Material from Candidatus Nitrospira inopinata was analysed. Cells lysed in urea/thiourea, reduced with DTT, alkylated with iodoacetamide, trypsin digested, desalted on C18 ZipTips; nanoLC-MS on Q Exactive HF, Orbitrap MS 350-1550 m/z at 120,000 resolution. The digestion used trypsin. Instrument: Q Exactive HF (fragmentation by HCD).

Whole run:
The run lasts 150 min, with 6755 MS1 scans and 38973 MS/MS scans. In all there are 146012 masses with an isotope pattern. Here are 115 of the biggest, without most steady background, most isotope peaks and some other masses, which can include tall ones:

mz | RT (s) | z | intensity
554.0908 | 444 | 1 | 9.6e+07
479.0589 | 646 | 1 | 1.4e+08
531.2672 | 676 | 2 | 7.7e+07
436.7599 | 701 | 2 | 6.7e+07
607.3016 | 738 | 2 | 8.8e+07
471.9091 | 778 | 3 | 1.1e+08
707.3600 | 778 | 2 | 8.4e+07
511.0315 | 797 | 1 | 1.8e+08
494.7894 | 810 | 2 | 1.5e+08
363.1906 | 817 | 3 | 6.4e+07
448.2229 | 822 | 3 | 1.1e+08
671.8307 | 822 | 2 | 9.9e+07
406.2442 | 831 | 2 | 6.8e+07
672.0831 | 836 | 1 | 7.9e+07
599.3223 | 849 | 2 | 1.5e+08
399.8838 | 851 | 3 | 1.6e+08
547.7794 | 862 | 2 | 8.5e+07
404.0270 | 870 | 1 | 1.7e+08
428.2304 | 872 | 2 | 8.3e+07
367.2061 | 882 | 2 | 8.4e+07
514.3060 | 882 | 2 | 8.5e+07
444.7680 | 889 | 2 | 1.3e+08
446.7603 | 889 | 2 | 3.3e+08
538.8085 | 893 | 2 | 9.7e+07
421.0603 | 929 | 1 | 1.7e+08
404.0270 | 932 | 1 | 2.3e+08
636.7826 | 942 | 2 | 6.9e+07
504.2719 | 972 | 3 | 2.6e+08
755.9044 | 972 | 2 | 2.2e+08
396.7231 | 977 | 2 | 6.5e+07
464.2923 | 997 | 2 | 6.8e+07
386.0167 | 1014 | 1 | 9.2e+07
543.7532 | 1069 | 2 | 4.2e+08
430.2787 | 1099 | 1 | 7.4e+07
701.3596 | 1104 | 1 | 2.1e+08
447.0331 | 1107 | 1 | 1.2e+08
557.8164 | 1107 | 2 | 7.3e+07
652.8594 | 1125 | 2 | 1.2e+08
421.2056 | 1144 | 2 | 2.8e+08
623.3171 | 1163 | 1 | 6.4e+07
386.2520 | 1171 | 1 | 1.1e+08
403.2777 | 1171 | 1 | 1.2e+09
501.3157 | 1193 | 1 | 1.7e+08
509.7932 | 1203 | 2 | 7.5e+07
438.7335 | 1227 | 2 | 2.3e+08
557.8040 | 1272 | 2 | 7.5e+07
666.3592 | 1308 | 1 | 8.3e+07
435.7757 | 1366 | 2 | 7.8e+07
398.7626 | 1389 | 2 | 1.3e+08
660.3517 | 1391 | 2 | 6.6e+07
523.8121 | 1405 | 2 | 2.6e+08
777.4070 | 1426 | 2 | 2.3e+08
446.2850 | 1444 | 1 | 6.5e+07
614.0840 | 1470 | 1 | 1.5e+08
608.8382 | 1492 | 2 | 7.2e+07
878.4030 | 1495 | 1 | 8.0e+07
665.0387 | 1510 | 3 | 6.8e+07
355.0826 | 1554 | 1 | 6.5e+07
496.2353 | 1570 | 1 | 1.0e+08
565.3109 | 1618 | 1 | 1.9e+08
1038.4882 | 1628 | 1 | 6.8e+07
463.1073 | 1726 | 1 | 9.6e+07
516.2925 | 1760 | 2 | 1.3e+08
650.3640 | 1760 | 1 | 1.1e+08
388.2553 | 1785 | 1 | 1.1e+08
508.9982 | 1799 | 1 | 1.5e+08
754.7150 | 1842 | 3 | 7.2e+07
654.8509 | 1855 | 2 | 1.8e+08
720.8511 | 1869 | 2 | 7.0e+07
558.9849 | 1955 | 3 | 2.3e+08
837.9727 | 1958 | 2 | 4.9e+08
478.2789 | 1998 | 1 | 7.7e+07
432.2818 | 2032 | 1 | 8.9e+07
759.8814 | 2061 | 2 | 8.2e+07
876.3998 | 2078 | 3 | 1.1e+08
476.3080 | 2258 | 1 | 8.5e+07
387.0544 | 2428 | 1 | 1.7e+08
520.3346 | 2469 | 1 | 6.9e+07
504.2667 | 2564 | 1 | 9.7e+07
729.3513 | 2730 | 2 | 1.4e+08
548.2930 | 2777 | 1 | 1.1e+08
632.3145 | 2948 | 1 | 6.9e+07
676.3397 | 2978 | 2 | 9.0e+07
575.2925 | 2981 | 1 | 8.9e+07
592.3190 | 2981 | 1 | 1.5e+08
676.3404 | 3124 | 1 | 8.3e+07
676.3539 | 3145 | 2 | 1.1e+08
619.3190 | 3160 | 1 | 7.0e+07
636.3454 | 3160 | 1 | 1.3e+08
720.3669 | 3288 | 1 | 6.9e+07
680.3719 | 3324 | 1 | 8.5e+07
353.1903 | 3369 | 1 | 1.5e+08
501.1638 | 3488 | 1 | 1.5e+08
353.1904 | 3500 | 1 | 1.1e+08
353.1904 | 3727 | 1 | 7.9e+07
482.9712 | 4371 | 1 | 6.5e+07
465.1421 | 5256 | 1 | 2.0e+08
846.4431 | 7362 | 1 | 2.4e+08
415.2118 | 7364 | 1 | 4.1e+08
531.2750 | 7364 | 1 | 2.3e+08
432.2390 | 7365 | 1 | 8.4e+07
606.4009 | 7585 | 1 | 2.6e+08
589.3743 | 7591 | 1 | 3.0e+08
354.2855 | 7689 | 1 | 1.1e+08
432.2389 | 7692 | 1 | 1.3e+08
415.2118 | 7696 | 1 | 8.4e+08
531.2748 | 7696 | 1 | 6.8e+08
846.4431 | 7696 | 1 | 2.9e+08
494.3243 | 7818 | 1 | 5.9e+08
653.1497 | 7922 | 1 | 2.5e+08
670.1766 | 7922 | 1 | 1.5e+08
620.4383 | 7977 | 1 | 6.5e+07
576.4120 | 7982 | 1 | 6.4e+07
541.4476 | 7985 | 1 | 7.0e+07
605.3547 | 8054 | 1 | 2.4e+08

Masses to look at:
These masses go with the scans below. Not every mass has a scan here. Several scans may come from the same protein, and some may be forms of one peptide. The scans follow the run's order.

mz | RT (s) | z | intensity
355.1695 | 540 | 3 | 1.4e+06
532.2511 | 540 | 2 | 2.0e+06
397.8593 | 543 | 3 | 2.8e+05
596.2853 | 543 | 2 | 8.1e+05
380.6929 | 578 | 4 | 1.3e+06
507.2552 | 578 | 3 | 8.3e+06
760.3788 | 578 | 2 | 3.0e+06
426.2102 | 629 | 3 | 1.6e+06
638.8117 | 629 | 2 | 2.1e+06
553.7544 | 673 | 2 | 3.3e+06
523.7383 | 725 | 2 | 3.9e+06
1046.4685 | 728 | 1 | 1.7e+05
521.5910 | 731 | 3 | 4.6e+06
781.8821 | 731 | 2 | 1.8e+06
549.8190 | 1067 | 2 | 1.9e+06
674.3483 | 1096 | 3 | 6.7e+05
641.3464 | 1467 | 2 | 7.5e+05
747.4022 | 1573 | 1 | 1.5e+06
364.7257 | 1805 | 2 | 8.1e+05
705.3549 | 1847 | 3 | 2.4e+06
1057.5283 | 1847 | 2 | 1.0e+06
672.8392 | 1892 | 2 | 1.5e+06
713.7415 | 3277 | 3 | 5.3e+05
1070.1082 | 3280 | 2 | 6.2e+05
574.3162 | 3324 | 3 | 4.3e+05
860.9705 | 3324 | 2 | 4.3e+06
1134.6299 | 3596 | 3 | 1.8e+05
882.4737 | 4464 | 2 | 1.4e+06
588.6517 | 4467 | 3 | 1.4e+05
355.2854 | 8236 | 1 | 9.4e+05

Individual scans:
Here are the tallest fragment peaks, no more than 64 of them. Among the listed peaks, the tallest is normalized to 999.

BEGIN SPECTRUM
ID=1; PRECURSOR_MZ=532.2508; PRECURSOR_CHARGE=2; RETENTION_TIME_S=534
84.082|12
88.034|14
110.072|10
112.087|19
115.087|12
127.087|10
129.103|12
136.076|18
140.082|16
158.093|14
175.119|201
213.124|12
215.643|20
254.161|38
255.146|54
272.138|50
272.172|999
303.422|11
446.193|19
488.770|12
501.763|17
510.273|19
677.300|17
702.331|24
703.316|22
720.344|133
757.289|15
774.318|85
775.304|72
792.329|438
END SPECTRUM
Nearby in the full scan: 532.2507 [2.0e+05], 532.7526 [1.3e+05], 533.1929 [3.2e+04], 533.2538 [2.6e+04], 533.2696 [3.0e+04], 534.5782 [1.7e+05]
Top hit: QNYDRDPR
Confidence: probable, 85%
Alternative assignments: -
Protein: Glutamine synthetase (glnA, A0A0S4KQM4, Candidatus Nitrospira)
Peak assignments: 112.087 imm R-NH3, 136.076 imm Y, 158.093 y1-NH3, 175.119 y1, 254.161 y2-H2O, 255.146 y2-NH3, 272.138 internal-DR, 272.172 y2, 677.300 b5, 774.318 b6-H2O, 775.304 b6-NH3, 792.329 b6

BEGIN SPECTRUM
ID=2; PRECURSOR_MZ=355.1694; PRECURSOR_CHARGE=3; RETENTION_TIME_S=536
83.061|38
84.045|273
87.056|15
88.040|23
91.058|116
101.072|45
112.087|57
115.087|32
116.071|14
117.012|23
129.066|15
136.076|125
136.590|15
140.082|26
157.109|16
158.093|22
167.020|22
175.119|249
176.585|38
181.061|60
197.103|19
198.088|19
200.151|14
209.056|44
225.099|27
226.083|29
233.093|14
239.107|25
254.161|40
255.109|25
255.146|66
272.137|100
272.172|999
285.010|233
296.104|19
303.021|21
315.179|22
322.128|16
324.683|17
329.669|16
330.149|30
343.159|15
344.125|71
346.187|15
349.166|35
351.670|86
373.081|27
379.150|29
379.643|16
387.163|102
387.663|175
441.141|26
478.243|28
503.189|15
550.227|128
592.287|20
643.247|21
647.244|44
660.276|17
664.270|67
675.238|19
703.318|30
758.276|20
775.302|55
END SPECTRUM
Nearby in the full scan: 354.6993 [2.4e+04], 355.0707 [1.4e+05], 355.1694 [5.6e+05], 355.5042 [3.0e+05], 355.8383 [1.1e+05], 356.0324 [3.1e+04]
Top hit: QNYDRDPR
Confidence: probable, 85%
Alternative assignments: -
Protein: Glutamine synthetase (glnA, A0A0S4KQM4, Candidatus Nitrospira)
Peak assignments: 84.045 imm Q-NH3, 87.056 imm N, 88.040 imm D, 101.072 a1, 112.087 imm R-NH3, 136.076 imm Y, 136.590 y2++, 157.109 y1-H2O, 158.093 y1-NH3, 175.119 y1, 225.099 b2-H2O, 226.083 b2-NH3, 254.161 y2-H2O, 255.146 y2-NH3, 272.137 internal-DR, 272.172 y2, 329.669 y5++, 330.149 b5-H2O++, 349.166 parent-H2O+++, 387.163 internal-DRD, 387.663 b6-H2O++, 503.189 b4-H2O, 550.227 internal-YDRD, 660.276 b5-NH3, 775.302 b6-NH3

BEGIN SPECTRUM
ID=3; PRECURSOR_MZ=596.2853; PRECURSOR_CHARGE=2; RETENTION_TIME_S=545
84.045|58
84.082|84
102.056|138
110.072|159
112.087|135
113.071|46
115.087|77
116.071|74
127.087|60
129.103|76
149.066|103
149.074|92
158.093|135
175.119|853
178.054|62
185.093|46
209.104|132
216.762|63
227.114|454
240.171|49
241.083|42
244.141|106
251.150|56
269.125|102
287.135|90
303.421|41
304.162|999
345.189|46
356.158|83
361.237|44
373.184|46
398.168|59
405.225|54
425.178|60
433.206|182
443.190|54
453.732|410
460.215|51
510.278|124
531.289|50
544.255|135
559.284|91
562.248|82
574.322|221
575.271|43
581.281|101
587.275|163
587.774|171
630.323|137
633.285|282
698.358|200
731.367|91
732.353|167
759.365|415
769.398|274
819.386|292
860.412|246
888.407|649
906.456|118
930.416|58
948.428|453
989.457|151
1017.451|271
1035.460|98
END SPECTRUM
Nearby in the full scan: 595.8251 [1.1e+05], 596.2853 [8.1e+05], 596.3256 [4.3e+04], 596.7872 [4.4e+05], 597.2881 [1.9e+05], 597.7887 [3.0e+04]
Top hit: SRESVAEEER
Confidence: confident, 99%
Alternative assignments: -
Protein: Dihydrolipoamide acetyltransferase component of pyruvate dehydrogenase complex (NITINOP_0947, A0A0S4KWC8, Candidatus Nitrospira)
Peak assignments: 84.045 imm E-H2O, 102.056 imm E, 112.087 imm R-NH3, 158.093 y1-NH3, 175.119 y1, 227.114 b2-NH3, 244.141 b2, 287.135 y2-NH3, 304.162 y2, 345.189 a3, 356.158 b3-NH3, 373.184 b3, 433.206 y3, 443.190 b4-NH3, 460.215 b4, 531.289 a5, 544.255 y9-NH3++, 559.284 b5, 562.248 y4, 587.275 parent-H2O++, 587.774 parent-NH3++, 630.323 b6, 633.285 y5, 731.367 a7, 732.353 y6, 759.365 b7, 819.386 y7, 860.412 a8, 888.407 b8, 930.416 y8-H2O, 948.428 y8, 989.457 a9, 1017.451 b9

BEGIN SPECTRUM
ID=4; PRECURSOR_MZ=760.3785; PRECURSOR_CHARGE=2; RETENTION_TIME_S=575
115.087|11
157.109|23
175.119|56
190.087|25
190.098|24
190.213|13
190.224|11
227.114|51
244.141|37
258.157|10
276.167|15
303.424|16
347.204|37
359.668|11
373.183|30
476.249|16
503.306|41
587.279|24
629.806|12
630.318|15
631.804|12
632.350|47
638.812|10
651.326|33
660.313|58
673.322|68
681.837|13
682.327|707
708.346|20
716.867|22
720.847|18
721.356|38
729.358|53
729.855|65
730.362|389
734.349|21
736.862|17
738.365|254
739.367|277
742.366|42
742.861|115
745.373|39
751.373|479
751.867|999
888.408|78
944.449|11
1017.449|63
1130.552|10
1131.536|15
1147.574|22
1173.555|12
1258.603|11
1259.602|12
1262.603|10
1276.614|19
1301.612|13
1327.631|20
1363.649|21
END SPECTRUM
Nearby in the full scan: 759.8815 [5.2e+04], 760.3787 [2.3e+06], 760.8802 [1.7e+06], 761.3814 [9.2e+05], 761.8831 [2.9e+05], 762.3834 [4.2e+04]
Against scan 3, the neutral mass is about 328.19 Da heavier. The peaks in common include that scan's b2, b3, b6, b8, b9 and y1. Moved by the same mass: that scan's y2 to 632.350 (y5 here), y7 to 1147.574 (y10 here), y8 to 1276.614 (y11 here).
Top hit: SRESVAEEERATR
Confidence: confident, 99%
Alternative assignments: -
Protein: Dihydrolipoamide acetyltransferase component of pyruvate dehydrogenase complex (NITINOP_0947, A0A0S4KWC8, Candidatus Nitrospira)
Peak assignments: 157.109 y1-H2O, 175.119 y1, 227.114 b2-NH3, 244.141 b2, 258.157 y2-H2O, 276.167 y2, 347.204 y3, 373.183 b3, 503.306 y4, 587.279 b10++, 629.806 y11-H2O++, 630.318 b6, 632.350 y5, 638.812 y11++, 673.322 b12++, 708.346 y12-NH3++, 716.867 y12++, 751.373 parent-H2O++, 751.867 parent-NH3++, 888.408 b8, 944.449 y8-NH3, 1017.449 b9, 1130.552 y10-NH3, 1147.574 y10, 1173.555 b10, 1258.603 y11-H2O, 1259.602 y11-H2O isotope, 1276.614 y11, 1327.631 b12-H2O

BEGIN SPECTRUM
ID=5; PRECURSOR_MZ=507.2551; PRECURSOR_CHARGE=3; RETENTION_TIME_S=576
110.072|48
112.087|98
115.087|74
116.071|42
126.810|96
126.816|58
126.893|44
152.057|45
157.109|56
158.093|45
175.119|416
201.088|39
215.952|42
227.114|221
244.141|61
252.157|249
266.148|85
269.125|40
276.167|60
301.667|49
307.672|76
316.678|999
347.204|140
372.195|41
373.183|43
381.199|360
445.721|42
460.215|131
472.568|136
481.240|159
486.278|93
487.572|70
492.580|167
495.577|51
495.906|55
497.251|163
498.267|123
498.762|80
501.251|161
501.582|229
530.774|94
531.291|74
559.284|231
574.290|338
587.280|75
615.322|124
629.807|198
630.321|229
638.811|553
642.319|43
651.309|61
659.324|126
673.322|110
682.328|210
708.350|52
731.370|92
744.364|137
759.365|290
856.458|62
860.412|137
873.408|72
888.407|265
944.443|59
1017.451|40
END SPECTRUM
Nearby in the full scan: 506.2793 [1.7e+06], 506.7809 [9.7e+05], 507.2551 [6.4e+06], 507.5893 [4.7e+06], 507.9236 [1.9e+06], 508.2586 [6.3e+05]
The same neutral mass as scan 4, in a different charge state and at about the same time. The peaks in common include that scan's b8, b9, b10++, b12++, y1, y2, y3 and y11++.
Top hit: SRESVAEEERATR
Confidence: confident, 99%
Alternative assignments: -
Protein: Dihydrolipoamide acetyltransferase component of pyruvate dehydrogenase complex (NITINOP_0947, A0A0S4KWC8, Candidatus Nitrospira)
Peak assignments: 112.087 imm R-NH3, 157.109 y1-H2O, 158.093 y1-NH3, 175.119 y1, 201.088 internal-AE, 227.114 b2-NH3, 244.141 b2, 252.157 y4++, 276.167 y2, 307.672 y5-H2O++, 316.678 y5++, 347.204 y3, 372.195 y6-H2O++, 373.183 b3, 381.199 y6++, 445.721 y7++, 460.215 b4, 481.240 y8++, 486.278 y4-NH3, 501.251 parent-H2O+++, 501.582 parent-NH3+++, 530.774 y9++, 531.291 a5, 559.284 b5, 574.290 y10++, 587.280 b10++, 615.322 y5-NH3, 629.807 y11-H2O++, 630.321 b6, 638.811 y11++, 673.322 b12++, 708.350 y12-NH3++, 731.370 a7, 744.364 y6-NH3, 759.365 b7, 860.412 a8, 873.408 y7-NH3, 888.407 b8, 944.443 y8-NH3, 1017.451 b9

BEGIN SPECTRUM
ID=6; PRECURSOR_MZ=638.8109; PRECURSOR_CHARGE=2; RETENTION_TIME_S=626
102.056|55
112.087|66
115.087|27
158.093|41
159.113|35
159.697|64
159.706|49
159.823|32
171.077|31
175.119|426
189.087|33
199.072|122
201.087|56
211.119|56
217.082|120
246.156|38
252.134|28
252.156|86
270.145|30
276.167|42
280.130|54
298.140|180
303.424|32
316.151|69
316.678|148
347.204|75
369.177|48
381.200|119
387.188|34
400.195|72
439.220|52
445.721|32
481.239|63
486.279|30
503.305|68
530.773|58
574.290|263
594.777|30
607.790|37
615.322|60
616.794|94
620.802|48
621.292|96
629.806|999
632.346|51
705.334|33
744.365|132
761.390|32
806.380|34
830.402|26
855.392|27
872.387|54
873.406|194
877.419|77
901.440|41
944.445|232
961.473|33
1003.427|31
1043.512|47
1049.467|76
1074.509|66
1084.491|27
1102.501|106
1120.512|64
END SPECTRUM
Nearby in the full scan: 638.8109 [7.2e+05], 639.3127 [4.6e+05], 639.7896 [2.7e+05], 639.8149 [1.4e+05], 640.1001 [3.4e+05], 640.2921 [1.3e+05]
Against scan 4, the neutral mass is about 243.14 Da lighter. Recurring here: that scan's y1, y2, y3, y4 and y5. Moved by the same mass: scan 4's b6 to 387.188 (b4 here).
Top hit: ESVAEEERATR
Confidence: confident, 99%
Alternative assignments: -
Protein: Dihydrolipoamide acetyltransferase component of pyruvate dehydrogenase complex (NITINOP_0947, A0A0S4KWC8, Candidatus Nitrospira)
Peak assignments: 102.056 a1, 112.087 imm R-NH3, 158.093 y1-NH3, 175.119 y1, 189.087 a2, 199.072 b2-H2O, 201.087 internal-AE, 217.082 b2, 276.167 y2, 298.140 b3-H2O, 316.151 b3, 316.678 y5++, 347.204 y3, 369.177 b4-H2O, 381.200 y6++, 387.188 b4, 445.721 y7++, 481.239 y8++, 486.279 y4-NH3, 503.305 y4, 530.773 y9++, 574.290 y10++, 615.322 y5-NH3, 629.806 parent-H2O++, 632.346 y5, 744.365 y6-NH3, 761.390 y6, 873.406 y7-NH3, 944.445 y8-NH3, 961.473 y8, 1043.512 y9-NH3, 1074.509 a10, 1084.491 b10-H2O, 1102.501 b10

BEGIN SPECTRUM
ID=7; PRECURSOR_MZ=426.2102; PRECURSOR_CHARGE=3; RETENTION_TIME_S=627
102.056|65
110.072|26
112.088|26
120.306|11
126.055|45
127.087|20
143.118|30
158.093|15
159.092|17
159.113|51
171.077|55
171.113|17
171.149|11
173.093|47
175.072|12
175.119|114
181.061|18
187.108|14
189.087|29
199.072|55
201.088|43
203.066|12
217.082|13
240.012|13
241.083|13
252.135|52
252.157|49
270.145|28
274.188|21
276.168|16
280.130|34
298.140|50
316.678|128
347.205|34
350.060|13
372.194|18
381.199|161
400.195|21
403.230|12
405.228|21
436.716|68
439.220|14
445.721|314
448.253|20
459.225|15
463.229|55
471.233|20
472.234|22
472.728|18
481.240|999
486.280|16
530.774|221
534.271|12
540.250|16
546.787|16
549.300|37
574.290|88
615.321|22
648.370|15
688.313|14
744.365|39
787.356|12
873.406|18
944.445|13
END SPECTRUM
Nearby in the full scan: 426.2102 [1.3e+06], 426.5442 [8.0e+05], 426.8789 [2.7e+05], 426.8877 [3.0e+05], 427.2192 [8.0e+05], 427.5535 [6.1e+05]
The same neutral mass as scan 6, in a different charge state and at about the same time. Shared peaks include scan 6's y2, y3, y5++, y6++, y7++, y8++, y9++ and y10++.
Top hit: ESVAEEERATR
Confidence: confident, 99%
Alternative assignments: -
Protein: Dihydrolipoamide acetyltransferase component of pyruvate dehydrogenase complex (NITINOP_0947, A0A0S4KWC8, Candidatus Nitrospira)
Peak assignments: 102.056 a1, 112.088 imm R-NH3, 143.118 internal-VA-CO, 158.093 y1-NH3, 159.113 internal-SV-CO, 171.113 internal-VA, 173.093 internal-AT, 175.119 y1, 187.108 internal-SV, 189.087 a2, 199.072 b2-H2O, 201.088 internal-AE, 217.082 b2, 252.157 y4++, 276.168 y2, 298.140 b3-H2O, 316.678 y5++, 347.205 y3, 372.194 y6-H2O++, 381.199 y6++, 436.716 y7-H2O++, 445.721 y7++, 472.234 y8-H2O++, 472.728 y8-NH3++, 481.240 y8++, 486.280 y4-NH3, 530.774 y9++, 574.290 y10++, 615.321 y5-NH3, 744.365 y6-NH3, 873.406 y7-NH3, 944.445 y8-NH3

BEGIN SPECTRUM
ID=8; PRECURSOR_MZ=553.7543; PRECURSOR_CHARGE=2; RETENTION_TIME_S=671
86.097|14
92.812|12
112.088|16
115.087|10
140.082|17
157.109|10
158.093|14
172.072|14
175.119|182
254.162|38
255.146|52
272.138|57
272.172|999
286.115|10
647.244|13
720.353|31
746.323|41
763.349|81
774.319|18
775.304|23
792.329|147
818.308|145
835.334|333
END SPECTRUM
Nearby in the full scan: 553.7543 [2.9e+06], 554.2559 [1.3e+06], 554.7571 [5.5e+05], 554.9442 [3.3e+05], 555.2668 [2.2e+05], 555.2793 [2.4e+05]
Relative to scan 1, the neutral mass is about 43.01 Da heavier. Shared peaks include that scan's y1 and y2. Moved by the same mass: that scan's b6 to 835.334.
Top hit: [+43.0058]-QNYDRDPR
Confidence: probable, 90%
Alternative assignments: -
Protein: Glutamine synthetase (glnA, A0A0S4KQM4, Candidatus Nitrospira)
Peak assignments: 112.088 imm R-NH3, 157.109 y1-H2O, 158.093 y1-NH3, 172.072 b1, 175.119 y1, 254.162 y2-H2O, 255.146 y2-NH3, 272.138 internal-DR, 272.172 y2, 286.115 b2, 818.308 b6-NH3, 835.334 b6

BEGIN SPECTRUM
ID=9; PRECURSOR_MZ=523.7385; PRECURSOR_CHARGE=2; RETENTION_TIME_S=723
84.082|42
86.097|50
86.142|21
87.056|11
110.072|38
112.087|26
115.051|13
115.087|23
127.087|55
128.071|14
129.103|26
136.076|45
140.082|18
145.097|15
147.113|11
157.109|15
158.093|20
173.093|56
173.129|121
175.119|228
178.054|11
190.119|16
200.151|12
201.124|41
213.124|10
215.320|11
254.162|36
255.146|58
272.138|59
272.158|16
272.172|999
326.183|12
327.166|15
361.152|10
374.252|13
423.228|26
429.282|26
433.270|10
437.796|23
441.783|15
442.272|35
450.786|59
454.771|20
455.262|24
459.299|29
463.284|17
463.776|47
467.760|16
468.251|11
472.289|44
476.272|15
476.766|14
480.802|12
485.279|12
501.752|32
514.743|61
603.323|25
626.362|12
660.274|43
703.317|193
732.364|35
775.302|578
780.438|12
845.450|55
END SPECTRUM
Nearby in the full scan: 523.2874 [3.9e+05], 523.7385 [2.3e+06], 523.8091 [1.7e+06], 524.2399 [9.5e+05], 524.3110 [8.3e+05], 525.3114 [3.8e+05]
Compared with scan 1, this peptide measures about 17.02 Da lighter. The peaks in common include that scan's y1 and y2. Moved by the same mass: that scan's b5 to 660.274, b6 to 775.302.
Top hit: [-17.0265]-QNYDRDPR
Confidence: probable, 95%
Alternative assignments: -
Protein: Glutamine synthetase (glnA, A0A0S4KQM4, Candidatus Nitrospira)
Peak assignments: 87.056 imm N, 112.087 imm R-NH3, 136.076 imm Y, 157.109 y1-H2O, 158.093 y1-NH3, 175.119 y1, 254.162 y2-H2O, 255.146 y2-NH3, 272.138 internal-DR, 272.172 y2, 361.152 a3, 660.274 b5, 775.302 b6

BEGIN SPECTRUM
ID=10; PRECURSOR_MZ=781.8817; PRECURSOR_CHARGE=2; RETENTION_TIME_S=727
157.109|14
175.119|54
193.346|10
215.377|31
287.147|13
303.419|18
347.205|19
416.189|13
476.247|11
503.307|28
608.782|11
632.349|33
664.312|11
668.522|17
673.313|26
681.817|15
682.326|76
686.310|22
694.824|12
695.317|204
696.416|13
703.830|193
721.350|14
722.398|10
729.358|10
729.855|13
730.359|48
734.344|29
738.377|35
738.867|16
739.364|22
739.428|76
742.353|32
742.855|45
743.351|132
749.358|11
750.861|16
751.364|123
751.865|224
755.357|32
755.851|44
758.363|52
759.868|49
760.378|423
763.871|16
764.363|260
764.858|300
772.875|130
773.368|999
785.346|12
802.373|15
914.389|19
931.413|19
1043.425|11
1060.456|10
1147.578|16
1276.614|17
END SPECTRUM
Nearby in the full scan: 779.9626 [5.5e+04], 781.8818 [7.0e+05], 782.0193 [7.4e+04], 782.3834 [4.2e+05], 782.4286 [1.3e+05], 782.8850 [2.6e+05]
Against scan 5, this peptide measures about 43.01 Da heavier. Shared peaks include that scan's y1 and y3. Shifted by that mass: scan 5's b2 to 287.147, b3 to 416.189, b7 to 802.373, b8 to 931.413, b9 to 1060.456.
Top hit: [+43.0058]-SRESVAEEERATR
Confidence: possible, 55%
Alternative assignments: -
Protein: Dihydrolipoamide acetyltransferase component of pyruvate dehydrogenase complex (NITINOP_0947, A0A0S4KWC8, Candidatus Nitrospira), if the peptide is right
Peak assignments: 157.109 y1-H2O, 175.119 y1, 287.147 b2, 347.205 y3, 416.189 b3, 503.307 y4, 608.782 b10++, 632.349 y5, 686.310 b12-NH3++, 694.824 b12++, 772.875 parent-H2O++, 773.368 parent-NH3++, 785.346 b7-NH3, 802.373 b7, 914.389 b8-NH3, 931.413 b8, 1043.425 b9-NH3, 1060.456 b9, 1147.578 y10, 1276.614 y11

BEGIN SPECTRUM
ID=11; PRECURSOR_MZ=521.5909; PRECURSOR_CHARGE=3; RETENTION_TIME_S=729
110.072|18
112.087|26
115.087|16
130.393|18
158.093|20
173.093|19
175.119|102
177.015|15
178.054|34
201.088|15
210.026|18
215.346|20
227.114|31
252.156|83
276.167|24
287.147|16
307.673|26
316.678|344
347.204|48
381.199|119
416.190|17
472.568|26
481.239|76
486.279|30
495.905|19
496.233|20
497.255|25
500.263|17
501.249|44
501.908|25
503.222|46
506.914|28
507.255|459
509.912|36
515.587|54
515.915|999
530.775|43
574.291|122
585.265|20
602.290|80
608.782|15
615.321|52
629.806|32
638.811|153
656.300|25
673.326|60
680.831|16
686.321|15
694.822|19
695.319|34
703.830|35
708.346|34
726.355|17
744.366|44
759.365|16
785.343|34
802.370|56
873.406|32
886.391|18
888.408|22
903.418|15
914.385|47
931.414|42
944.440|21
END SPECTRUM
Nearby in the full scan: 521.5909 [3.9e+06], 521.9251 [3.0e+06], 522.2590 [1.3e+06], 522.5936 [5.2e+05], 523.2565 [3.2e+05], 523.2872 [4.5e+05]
Relative to scan 5, this peptide measures about 43.01 Da heavier. The peaks in common include that scan's y3, y4++, y5++, y6++, y8++, y9++, y10++ and y11++. Shifted by that mass: scan 5's b2 to 287.147, b3 to 416.190, b4 to 503.222, b5 to 602.290, b6 to 673.326.
Top hit: [+43.0058]-SRESVAEEERATR
Confidence: likely, 80%
Alternative assignments: -
Protein: Dihydrolipoamide acetyltransferase component of pyruvate dehydrogenase complex (NITINOP_0947, A0A0S4KWC8, Candidatus Nitrospira), if the peptide is right
Peak assignments: 112.087 imm R-NH3, 158.093 y1-NH3, 173.093 internal-AT, 175.119 y1, 201.088 internal-AE, 252.156 y4++, 276.167 y2, 287.147 b2, 307.673 y5-H2O++, 316.678 y5++, 347.204 y3, 381.199 y6++, 416.190 b3, 481.239 y8++, 486.279 y4-NH3, 503.222 b4, 515.587 parent-H2O+++, 515.915 parent-NH3+++, 530.775 y9++, 574.291 y10++, 585.265 b5-NH3, 602.290 b5, 608.782 b10++, 615.321 y5-NH3, 629.806 y11-H2O++, 638.811 y11++, 656.300 b6-NH3, 673.326 b6, 694.822 b12++, 708.346 y12-NH3++, 744.366 y6-NH3, 785.343 b7-NH3, 802.370 b7, 873.406 y7-NH3, 903.418 a8, 914.385 b8-NH3, 931.414 b8, 944.440 y8-NH3

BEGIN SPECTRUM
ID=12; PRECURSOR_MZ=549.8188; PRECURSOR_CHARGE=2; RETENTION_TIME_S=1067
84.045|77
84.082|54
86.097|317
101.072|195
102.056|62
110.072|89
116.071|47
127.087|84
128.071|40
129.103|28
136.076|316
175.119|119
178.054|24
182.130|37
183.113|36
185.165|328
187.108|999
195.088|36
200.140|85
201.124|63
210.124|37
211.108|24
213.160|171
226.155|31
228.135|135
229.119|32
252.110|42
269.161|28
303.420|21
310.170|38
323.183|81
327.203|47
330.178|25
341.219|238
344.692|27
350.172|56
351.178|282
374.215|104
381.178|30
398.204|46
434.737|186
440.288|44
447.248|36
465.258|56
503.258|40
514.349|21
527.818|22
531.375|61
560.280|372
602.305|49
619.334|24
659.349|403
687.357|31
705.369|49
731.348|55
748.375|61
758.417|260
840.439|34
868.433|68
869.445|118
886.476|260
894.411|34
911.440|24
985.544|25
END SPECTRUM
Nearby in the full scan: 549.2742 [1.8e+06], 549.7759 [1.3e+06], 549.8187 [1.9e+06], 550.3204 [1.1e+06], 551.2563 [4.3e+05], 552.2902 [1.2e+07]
Top hit: IVQVVGEAQR
Confidence: confident, 99%
Alternative assignments: -
Protein: Copper-exporting ATPase (copA, A0A0S4KSN7, Candidatus Nitrospira)
Peak assignments: 84.045 imm E-H2O, 86.097 imm L/I, 101.072 imm Q, 102.056 imm E, 175.119 y1, 185.165 a2, 200.140 internal-VQ-CO, 213.160 b2, 228.135 internal-VQ, 327.203 internal-VQV, 330.178 y6++, 341.219 b3, 374.215 y3, 434.737 y8-H2O++, 440.288 b4, 503.258 y4, 560.280 y5, 659.349 y6, 758.417 y7, 869.445 y8-NH3, 886.476 y8, 985.544 y9

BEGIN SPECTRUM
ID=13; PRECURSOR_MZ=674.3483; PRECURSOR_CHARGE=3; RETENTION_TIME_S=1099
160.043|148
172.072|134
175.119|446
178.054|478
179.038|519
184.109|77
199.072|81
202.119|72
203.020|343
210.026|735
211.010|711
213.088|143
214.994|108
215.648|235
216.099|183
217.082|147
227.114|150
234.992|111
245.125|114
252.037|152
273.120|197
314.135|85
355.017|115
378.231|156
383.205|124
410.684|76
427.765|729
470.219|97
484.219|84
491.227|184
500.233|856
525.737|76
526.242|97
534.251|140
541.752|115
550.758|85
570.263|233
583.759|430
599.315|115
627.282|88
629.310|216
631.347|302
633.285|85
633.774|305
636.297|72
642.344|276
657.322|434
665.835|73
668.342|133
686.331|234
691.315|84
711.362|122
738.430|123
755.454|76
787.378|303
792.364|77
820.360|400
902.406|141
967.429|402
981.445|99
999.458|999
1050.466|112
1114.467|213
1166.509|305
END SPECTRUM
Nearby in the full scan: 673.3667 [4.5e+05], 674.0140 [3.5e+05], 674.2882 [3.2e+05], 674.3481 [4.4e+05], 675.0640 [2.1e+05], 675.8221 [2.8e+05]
Top hit: LVRDDGHEEDVPIDRVR as its M+1 isotope
Confidence: probable, 90%
Alternative assignments: -
Protein: Copper-exporting ATPase (copA, A0A0S4KSN7, Candidatus Nitrospira)
Peak assignments: 175.119 y1, 215.648 y3++, 378.231 y6++, 427.765 y7++, 526.242 b9++, 583.759 b10++, 599.315 b5, 668.342 parent-NH3+++, 711.362 y12++, 738.430 y6-NH3, 755.454 y6, 1166.509 b10

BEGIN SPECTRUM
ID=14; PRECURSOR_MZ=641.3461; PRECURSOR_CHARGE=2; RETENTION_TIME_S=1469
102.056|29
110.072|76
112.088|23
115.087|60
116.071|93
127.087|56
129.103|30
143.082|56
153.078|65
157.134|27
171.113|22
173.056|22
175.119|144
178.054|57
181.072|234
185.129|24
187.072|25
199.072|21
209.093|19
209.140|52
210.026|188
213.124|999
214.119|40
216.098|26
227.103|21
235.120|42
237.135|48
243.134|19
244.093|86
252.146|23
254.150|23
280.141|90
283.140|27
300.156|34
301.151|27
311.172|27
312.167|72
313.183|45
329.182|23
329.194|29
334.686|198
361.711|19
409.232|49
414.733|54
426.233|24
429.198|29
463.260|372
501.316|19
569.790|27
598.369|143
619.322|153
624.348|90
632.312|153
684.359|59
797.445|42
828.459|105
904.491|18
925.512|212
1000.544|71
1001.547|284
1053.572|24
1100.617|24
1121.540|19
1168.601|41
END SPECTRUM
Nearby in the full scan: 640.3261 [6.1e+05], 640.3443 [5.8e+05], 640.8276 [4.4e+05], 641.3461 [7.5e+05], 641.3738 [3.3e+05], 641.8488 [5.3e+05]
Top hit: IDGAPPTEVINR
Confidence: confident, 99%
Alternative assignments: -
Protein: Dihydrolipoamide acetyltransferase component of pyruvate dehydrogenase complex (NITINOP_0947, A0A0S4KWC8, Candidatus Nitrospira)
Peak assignments: 102.056 imm E, 112.088 imm R-NH3, 175.119 y1, 414.733 y7++, 463.260 y8++, 501.316 y4, 828.459 y7, 925.512 y8, 1053.572 y10, 1168.601 y11

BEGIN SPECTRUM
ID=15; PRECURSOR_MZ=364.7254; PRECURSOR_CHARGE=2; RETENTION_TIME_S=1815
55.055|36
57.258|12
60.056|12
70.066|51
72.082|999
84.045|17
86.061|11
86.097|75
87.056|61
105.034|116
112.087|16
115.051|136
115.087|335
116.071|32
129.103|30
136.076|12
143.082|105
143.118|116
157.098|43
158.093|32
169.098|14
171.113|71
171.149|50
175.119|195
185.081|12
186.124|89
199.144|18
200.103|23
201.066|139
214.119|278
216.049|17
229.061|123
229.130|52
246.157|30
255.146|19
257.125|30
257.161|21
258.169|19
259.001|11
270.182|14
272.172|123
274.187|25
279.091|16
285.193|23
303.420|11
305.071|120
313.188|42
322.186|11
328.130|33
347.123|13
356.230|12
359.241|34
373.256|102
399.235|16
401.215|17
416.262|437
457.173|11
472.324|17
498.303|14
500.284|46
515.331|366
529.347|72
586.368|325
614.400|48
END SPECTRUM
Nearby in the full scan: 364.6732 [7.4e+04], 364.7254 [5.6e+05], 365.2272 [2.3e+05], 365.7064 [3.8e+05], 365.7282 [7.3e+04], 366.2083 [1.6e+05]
Top hit: [+43.0058]-VGGVVVR
Confidence: probable, 90%
Alternative assignments: -
Protein: Dihydrolipoamide acetyltransferase component of pyruvate dehydrogenase complex (NITINOP_0947, A0A0S4KWC8, Candidatus Nitrospira)
Peak assignments: 72.082 imm V, 87.056 internal-GG-CO, 112.087 imm R-NH3, 115.051 internal-GG, 115.087 a1, 129.103 internal-GV-CO, 143.082 b1, 157.098 internal-GV, 158.093 y1-NH3, 171.149 internal-VV-CO, 175.119 y1, 199.144 internal-VV, 200.103 b2, 214.119 internal-GGV, 229.130 a3, 257.125 b3, 257.161 y2-NH3, 274.187 y2, 313.188 internal-GGVV, 356.230 y3-NH3, 373.256 y3, 472.324 y4, 529.347 y5, 586.368 y6

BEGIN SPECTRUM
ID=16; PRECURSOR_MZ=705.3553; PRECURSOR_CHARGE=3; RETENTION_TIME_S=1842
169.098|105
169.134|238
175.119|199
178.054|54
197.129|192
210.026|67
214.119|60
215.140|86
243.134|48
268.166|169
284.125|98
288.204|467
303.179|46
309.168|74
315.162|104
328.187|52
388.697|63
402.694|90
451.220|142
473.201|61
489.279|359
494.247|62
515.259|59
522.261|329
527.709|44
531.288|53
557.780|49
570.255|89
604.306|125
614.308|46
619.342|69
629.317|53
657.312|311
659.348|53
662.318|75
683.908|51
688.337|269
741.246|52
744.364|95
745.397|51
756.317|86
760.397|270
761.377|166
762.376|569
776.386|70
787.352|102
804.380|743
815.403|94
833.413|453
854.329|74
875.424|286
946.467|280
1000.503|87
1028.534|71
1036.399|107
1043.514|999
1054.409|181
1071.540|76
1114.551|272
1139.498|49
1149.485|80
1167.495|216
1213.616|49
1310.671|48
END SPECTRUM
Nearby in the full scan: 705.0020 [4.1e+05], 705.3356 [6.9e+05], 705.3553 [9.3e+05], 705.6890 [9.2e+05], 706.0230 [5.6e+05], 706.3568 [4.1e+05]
Top hit: HK[+43.0058]QGYFPVAPADTQQDIR
Confidence: likely, 70%
Alternative assignments: [+43.0058]-HKQGYFPVAPADTQQDIR (unlikely, 15%)
Protein: Glutamine synthetase (glnA, A0A0S4KQM4, Candidatus Nitrospira)
Peak assignments for the first candidate: 169.098 internal-AP, 169.134 internal-PV-CO, 175.119 y1, 197.129 internal-PV, 268.166 internal-PVA, 284.125 internal-PAD, 288.204 y2, 309.168 b2, 402.694 b6++, 451.220 b7++, 473.201 internal-DTQQ, 494.247 b4, 522.261 y9++, 531.288 y4, 557.780 y10++, 629.317 a5, 657.312 b5, 659.348 y5, 760.397 y6, 776.386 a6, 787.352 b6-NH3, 804.380 b6, 875.424 y7, 946.467 y8, 1000.503 b8, 1043.514 y9, 1071.540 b9, 1114.551 y10, 1213.616 y11, 1310.671 y12

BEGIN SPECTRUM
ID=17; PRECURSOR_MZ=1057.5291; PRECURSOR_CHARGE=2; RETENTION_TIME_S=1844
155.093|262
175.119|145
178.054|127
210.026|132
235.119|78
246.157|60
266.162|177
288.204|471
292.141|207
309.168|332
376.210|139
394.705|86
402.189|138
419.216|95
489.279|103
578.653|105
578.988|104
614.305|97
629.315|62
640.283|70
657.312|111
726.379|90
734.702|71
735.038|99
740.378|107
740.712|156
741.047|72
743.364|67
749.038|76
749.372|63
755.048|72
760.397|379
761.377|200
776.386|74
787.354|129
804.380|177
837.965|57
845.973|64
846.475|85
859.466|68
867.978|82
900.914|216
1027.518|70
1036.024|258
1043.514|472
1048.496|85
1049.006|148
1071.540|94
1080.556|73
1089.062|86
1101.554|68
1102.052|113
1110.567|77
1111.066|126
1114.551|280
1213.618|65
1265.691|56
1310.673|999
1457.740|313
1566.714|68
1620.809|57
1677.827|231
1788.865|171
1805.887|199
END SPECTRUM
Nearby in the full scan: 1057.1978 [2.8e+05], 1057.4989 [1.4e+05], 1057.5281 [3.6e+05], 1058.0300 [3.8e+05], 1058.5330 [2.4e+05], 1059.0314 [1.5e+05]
Top hit: HK[+43.0058]QGYFPVAPADTQQDIR
Confidence: likely, 70%
Alternative assignments: [+43.0058]-HKQGYFPVAPADTQQDIR (unlikely, 15%)
Protein: Glutamine synthetase (glnA, A0A0S4KQM4, Candidatus Nitrospira)
Peak assignments for the first candidate: 175.119 y1, 288.204 y2, 292.141 b2-NH3, 309.168 b2, 419.216 b3-H2O, 629.315 a5, 640.283 b5-NH3, 657.312 b5, 743.364 y6-NH3, 760.397 y6, 776.386 a6, 787.354 b6-NH3, 804.380 b6, 1043.514 y9, 1049.006 parent-NH3++, 1071.540 b9, 1114.551 y10, 1213.618 y11, 1310.673 y12, 1457.740 y13, 1620.809 y14, 1677.827 y15, 1788.865 y16-NH3, 1805.887 y16

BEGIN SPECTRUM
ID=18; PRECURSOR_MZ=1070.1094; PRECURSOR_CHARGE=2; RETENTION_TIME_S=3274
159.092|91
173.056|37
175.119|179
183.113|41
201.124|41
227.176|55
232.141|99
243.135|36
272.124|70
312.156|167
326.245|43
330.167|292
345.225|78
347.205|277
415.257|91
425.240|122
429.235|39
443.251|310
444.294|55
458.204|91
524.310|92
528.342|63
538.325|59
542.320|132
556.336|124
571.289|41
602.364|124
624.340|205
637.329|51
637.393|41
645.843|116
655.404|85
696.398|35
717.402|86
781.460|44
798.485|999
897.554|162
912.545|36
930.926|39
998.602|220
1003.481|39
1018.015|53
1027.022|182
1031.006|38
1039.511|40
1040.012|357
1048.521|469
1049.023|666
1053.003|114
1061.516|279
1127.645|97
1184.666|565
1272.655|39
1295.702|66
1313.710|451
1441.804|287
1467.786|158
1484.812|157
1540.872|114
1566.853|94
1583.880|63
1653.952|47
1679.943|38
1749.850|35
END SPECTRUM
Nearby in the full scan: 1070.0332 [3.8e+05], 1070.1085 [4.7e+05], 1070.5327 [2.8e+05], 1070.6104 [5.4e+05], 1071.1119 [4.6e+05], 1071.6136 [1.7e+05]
Top hit: LSEILVK[+43.0058]EGETVPVGTVLGR
Confidence: probable, 90%
Alternative assignments: -
Protein: Dihydrolipoamide acetyltransferase component of pyruvate dehydrogenase complex (NITINOP_0947, A0A0S4KWC8, Candidatus Nitrospira)
Peak assignments: 175.119 y1, 183.113 b2-H2O, 201.124 b2, 227.176 internal-IL, 232.141 y2, 243.135 internal-EI, 312.156 b3-H2O, 326.245 internal-ILV, 330.167 b3, 345.225 y3, 415.257 a4, 425.240 b4-H2O, 443.251 b4, 444.294 y4, 528.342 a5, 538.325 b5-H2O, 556.336 b5, 602.364 y6, 637.393 b6-H2O, 655.404 b6, 781.460 y8-NH3, 798.485 y8, 897.554 y9, 998.602 y10, 1127.645 y11, 1184.666 y12, 1295.702 y13-H2O, 1313.710 y13, 1467.786 y14-NH3, 1484.812 y14, 1566.853 y15-NH3, 1583.880 y15, 1679.943 y16-NH3

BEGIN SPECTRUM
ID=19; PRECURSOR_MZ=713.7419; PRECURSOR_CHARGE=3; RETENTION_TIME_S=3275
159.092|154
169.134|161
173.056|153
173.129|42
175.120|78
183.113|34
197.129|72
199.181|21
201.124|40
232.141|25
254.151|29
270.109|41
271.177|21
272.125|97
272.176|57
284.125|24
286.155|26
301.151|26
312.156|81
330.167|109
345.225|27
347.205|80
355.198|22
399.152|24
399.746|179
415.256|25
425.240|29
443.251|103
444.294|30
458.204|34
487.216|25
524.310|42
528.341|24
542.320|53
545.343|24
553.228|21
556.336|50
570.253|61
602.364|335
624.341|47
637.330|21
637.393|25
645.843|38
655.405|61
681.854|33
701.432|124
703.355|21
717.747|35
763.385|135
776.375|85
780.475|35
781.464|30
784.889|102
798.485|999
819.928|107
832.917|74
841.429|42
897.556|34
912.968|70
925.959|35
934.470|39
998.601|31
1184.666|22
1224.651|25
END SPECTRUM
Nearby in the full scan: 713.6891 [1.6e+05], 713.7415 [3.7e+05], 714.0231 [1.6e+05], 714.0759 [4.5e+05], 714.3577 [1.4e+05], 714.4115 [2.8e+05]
Top hit: no reliable match

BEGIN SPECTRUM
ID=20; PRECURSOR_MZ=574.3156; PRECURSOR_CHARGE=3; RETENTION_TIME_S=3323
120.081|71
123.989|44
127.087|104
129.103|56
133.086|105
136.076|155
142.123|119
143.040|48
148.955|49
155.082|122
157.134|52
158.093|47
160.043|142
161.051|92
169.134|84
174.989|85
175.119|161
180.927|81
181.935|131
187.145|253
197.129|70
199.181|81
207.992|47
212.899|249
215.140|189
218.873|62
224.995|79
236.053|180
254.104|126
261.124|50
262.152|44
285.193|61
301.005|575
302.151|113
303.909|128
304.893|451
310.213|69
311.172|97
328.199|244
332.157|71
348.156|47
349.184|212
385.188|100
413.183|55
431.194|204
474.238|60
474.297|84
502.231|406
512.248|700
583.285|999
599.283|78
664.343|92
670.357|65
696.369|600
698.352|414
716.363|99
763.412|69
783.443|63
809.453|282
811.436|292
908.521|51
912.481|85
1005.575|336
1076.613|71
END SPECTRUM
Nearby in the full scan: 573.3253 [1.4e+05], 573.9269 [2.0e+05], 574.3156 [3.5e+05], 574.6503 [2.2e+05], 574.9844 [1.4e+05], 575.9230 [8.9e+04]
Top hit: ITPGFEAPVLLAYSSR
Confidence: confident, 99%
Alternative assignments: -
Protein: Glutamine synthetase (glnA, A0A0S4KQM4, Candidatus Nitrospira)
Peak assignments: 120.081 imm F, 127.087 internal-PG-CO, 136.076 imm Y, 155.082 internal-PG, 158.093 y1-NH3, 175.119 y1, 187.145 a2, 197.129 b2-H2O, 215.140 b2, 262.152 y2, 302.151 internal-PGF, 310.213 internal-PVL, 332.157 y3-NH3, 348.156 internal-FEA, 349.184 y3, 431.194 internal-PGFE, 502.231 internal-PGFEA, 512.248 y4, 583.285 y5, 599.283 internal-PGFEAP, 696.369 y6, 698.352 b7-H2O, 716.363 b7, 809.453 y7, 908.521 y8, 912.481 b9, 1005.575 y9, 1076.613 y10

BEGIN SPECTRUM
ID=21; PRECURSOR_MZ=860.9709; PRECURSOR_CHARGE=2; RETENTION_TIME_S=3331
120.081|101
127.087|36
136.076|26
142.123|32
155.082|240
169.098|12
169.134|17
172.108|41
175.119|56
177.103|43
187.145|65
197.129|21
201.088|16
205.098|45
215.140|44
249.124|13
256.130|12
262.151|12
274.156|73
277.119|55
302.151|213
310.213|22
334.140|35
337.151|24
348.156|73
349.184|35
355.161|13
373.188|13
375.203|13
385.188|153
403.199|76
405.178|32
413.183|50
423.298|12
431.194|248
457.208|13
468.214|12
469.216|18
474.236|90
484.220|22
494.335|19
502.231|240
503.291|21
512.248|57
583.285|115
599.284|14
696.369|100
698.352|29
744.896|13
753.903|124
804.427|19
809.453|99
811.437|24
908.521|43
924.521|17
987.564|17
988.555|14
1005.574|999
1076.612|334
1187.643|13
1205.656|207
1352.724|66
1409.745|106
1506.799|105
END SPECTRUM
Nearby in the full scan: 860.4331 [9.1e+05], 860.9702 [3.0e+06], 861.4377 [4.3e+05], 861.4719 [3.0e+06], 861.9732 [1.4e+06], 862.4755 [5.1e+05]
The same neutral mass as scan 20, in a different charge state and at about the same time. Shared peaks include scan 20's y3, y4, y5, y6, y7, y8, y9 and y10.
Top hit: ITPGFEAPVLLAYSSR
Confidence: confident, 99%
Alternative assignments: -
Protein: Glutamine synthetase (glnA, A0A0S4KQM4, Candidatus Nitrospira)
Peak assignments: 120.081 imm F, 127.087 internal-PG-CO, 136.076 imm Y, 155.082 internal-PG, 169.098 internal-AP, 175.119 y1, 177.103 internal-GF-CO, 187.145 a2, 197.129 b2-H2O, 201.088 internal-EA, 205.098 internal-GF, 215.140 b2, 249.124 internal-FE-CO, 256.130 internal-TPG, 262.151 y2, 277.119 internal-FE, 302.151 internal-PGF, 310.213 internal-PVL, 334.140 internal-GFE, 348.156 internal-FEA, 349.184 y3, 403.199 internal-TPGF, 405.178 internal-GFEA, 423.298 internal-PVLL, 431.194 internal-PGFE, 494.335 internal-PVLLA, 502.231 internal-PGFEA, 503.291 y9++, 512.248 y4, 583.285 y5, 599.284 internal-PGFEAP, 696.369 y6, 698.352 b7-H2O, 744.896 y14-H2O++, 753.903 y14++, 804.427 y15++, 809.453 y7, 908.521 y8, 987.564 y9-H2O, 988.555 y9-NH3, 1005.574 y9, 1076.612 y10, 1187.643 y11-H2O, 1205.656 y11, 1352.724 y12, 1409.745 y13, 1506.799 y14

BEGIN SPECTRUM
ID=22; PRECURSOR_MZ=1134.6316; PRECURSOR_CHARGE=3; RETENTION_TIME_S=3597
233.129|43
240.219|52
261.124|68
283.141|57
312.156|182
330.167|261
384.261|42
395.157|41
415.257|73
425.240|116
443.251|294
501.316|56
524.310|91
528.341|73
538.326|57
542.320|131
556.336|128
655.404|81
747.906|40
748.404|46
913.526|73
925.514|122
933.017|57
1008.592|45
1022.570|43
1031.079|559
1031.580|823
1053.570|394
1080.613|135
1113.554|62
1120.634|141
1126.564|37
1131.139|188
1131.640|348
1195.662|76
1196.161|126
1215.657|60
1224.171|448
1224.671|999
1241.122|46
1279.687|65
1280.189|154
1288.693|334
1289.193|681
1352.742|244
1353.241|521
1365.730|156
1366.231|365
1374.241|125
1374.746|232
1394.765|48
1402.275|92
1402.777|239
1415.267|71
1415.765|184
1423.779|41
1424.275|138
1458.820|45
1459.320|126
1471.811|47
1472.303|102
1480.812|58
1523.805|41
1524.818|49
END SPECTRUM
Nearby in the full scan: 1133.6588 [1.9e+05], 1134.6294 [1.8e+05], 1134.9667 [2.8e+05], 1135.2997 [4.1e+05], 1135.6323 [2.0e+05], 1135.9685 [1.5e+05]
Top hit: LSEILVK[+43.0058]EGETVPVGTVLGRIDGAPPTEVINR
Confidence: possible, 40%
Alternative assignments: -
Protein: Dihydrolipoamide acetyltransferase component of pyruvate dehydrogenase complex (NITINOP_0947, A0A0S4KWC8, Candidatus Nitrospira), if the peptide is right
Peak assignments: 312.156 b3-H2O, 330.167 b3, 384.261 internal-LVK[+43.0058], 415.257 a4, 425.240 b4-H2O, 443.251 b4, 501.316 y4, 528.341 a5, 538.326 b5-H2O, 556.336 b5, 655.404 b6, 747.906 y14++, 748.404 y14++ isotope, 925.514 y8, 933.017 y18++, 1022.570 y20-NH3++, 1031.079 y20++, 1031.580 y20++ isotope, 1053.570 y10, 1080.613 y21++, 1131.139 y22++, 1131.640 y22++ isotope, 1195.662 y23++, 1196.161 y23++ isotope, 1215.657 y24-NH3++, 1224.171 y24++, 1224.671 y24++ isotope, 1279.687 y25-H2O++, 1280.189 y25-NH3++, 1288.693 y25++, 1289.193 y25++ isotope, 1365.730 y26-NH3++, 1366.231 y26-NH3++ isotope, 1374.241 y26++, 1374.746 y26++ isotope, 1415.267 y27-NH3++, 1415.765 y27-NH3++ isotope, 1423.779 y27++, 1471.811 y28-NH3++, 1472.303 y28-NH3++ isotope

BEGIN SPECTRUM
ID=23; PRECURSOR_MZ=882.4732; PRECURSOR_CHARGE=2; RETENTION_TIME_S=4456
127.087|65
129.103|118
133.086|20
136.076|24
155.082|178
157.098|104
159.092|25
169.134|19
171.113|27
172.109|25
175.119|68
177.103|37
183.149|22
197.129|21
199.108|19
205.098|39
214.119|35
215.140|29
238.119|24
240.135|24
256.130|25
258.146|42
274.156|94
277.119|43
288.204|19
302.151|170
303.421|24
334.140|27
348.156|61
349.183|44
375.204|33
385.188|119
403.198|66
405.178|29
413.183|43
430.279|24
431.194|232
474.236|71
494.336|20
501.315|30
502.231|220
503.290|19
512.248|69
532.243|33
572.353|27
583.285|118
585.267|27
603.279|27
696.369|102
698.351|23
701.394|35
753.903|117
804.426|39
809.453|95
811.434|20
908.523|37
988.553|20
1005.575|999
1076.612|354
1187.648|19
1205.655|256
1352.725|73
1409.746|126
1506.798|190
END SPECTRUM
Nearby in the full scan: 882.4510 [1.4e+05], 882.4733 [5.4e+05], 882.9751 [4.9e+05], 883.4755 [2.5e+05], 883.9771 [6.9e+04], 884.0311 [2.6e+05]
Against scan 21, the neutral mass is about 43.00 Da heavier. The peaks in common include scan 21's y9++, y10, y11, y12, y13, y14, y14++ and y15++. Shifted by that mass: that scan's b2 to 258.146.
Top hit: [+43.0058]-ITPGFEAPVLLAYSSR
Confidence: probable, 85%
Alternative assignments: -
Protein: Glutamine synthetase (glnA, A0A0S4KQM4, Candidatus Nitrospira)
Peak assignments: 127.087 internal-PG-CO, 129.103 a1, 136.076 imm Y, 155.082 internal-PG, 157.098 b1, 169.134 internal-PV-CO, 171.113 internal-TP-CO, 175.119 y1, 177.103 internal-GF-CO, 197.129 internal-PV, 199.108 internal-TP, 205.098 internal-GF, 238.119 internal-TPG-H2O, 240.135 b2-H2O, 256.130 internal-TPG, 258.146 b2, 277.119 internal-FE, 302.151 internal-PGF, 334.140 internal-GFE, 348.156 internal-FEA, 349.183 y3, 403.198 internal-TPGF, 405.178 internal-GFEA, 431.194 internal-PGFE, 494.336 internal-PVLLA, 502.231 internal-PGFEA, 503.290 y9++, 512.248 y4, 583.285 y5, 696.369 y6, 753.903 y14++, 804.426 y15++, 809.453 y7, 908.523 y8, 988.553 y9-NH3, 1005.575 y9, 1076.612 y10, 1187.648 y11-H2O, 1205.655 y11, 1352.725 y12, 1409.746 y13, 1506.798 y14

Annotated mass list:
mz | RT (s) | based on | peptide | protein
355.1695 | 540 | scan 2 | QNYDRDPR | glnA
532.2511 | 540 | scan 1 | QNYDRDPR | glnA
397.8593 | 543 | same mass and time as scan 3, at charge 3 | SRESVAEEER | Dihydrolipoamide acetyltransferase component of pyruvate dehydrogenase complex (A0A0S4KWC8)
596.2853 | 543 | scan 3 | SRESVAEEER | Dihydrolipoamide acetyltransferase component of pyruvate dehydrogenase complex (A0A0S4KWC8)
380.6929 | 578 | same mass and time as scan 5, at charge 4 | SRESVAEEERATR | Dihydrolipoamide acetyltransferase component of pyruvate dehydrogenase complex (A0A0S4KWC8)
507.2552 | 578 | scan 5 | SRESVAEEERATR | Dihydrolipoamide acetyltransferase component of pyruvate dehydrogenase complex (A0A0S4KWC8)
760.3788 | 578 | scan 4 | SRESVAEEERATR | Dihydrolipoamide acetyltransferase component of pyruvate dehydrogenase complex (A0A0S4KWC8)
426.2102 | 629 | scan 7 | ESVAEEERATR | Dihydrolipoamide acetyltransferase component of pyruvate dehydrogenase complex (A0A0S4KWC8)
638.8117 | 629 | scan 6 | ESVAEEERATR | Dihydrolipoamide acetyltransferase component of pyruvate dehydrogenase complex (A0A0S4KWC8)
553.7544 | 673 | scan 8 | [+43.0058]-QNYDRDPR | glnA
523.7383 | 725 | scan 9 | [-17.0265]-QNYDRDPR | glnA
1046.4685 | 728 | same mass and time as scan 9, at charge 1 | [-17.0265]-QNYDRDPR | glnA
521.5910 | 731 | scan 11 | [+43.0058]-SRESVAEEERATR (uncertain) | Dihydrolipoamide acetyltransferase component of pyruvate dehydrogenase complex (A0A0S4KWC8), if the peptide is right
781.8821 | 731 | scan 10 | [+43.0058]-SRESVAEEERATR (uncertain) | Dihydrolipoamide acetyltransferase component of pyruvate dehydrogenase complex (A0A0S4KWC8), if the peptide is right
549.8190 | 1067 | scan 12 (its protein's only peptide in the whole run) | IVQVVGEAQR | copA (rests on one peptide)
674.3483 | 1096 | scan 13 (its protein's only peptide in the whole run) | LVRDDGHEEDVPIDRVR as its M+1 isotope | copA (rests on one peptide)
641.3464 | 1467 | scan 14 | IDGAPPTEVINR | Dihydrolipoamide acetyltransferase component of pyruvate dehydrogenase complex (A0A0S4KWC8)
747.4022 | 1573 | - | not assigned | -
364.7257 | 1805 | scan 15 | [+43.0058]-VGGVVVR | Dihydrolipoamide acetyltransferase component of pyruvate dehydrogenase complex (A0A0S4KWC8)
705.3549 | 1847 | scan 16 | HK[+43.0058]QGYFPVAPADTQQDIR (site uncertain) | glnA
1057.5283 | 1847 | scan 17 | HK[+43.0058]QGYFPVAPADTQQDIR (site uncertain) | glnA
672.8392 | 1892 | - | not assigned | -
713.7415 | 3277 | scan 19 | not assigned | -
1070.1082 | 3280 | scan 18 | LSEILVK[+43.0058]EGETVPVGTVLGR | Dihydrolipoamide acetyltransferase component of pyruvate dehydrogenase complex (A0A0S4KWC8)
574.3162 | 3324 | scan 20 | ITPGFEAPVLLAYSSR | glnA
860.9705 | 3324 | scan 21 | ITPGFEAPVLLAYSSR | glnA
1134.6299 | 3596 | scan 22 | LSEILVK[+43.0058]EGETVPVGTVLGRIDGAPPTEVINR (only a guess) | Dihydrolipoamide acetyltransferase component of pyruvate dehydrogenase complex (A0A0S4KWC8), if the peptide is right
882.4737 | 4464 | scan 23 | [+43.0058]-ITPGFEAPVLLAYSSR | glnA
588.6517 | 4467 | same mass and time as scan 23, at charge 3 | [+43.0058]-ITPGFEAPVLLAYSSR | glnA
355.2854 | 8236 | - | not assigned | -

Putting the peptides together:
- Scans 1, 2, 8, 9, 16, 17, 20, 21 and 23: 3 peptides of Glutamine synthetase (glnA, A0A0S4KQM4, Candidatus Nitrospira). These scans cover residues 99-106, 174-191 and 321-336 of its 469 residues.
- Scans 3, 4, 5, 6, 7, 14, 15 and 18: 6 peptides of Dihydrolipoamide acetyltransferase component of pyruvate dehydrogenase complex (NITINOP_0947, A0A0S4KWC8, Candidatus Nitrospira). These scans cover residues 56-107 of its 401 residues. Scans 10, 11 and 22 may belong here too.
- Scans 12 and 13: 2 peptides of Copper-exporting ATPase (copA, A0A0S4KSN7, Candidatus Nitrospira). These scans cover residues 353-369 and 442-451 of its 865 residues.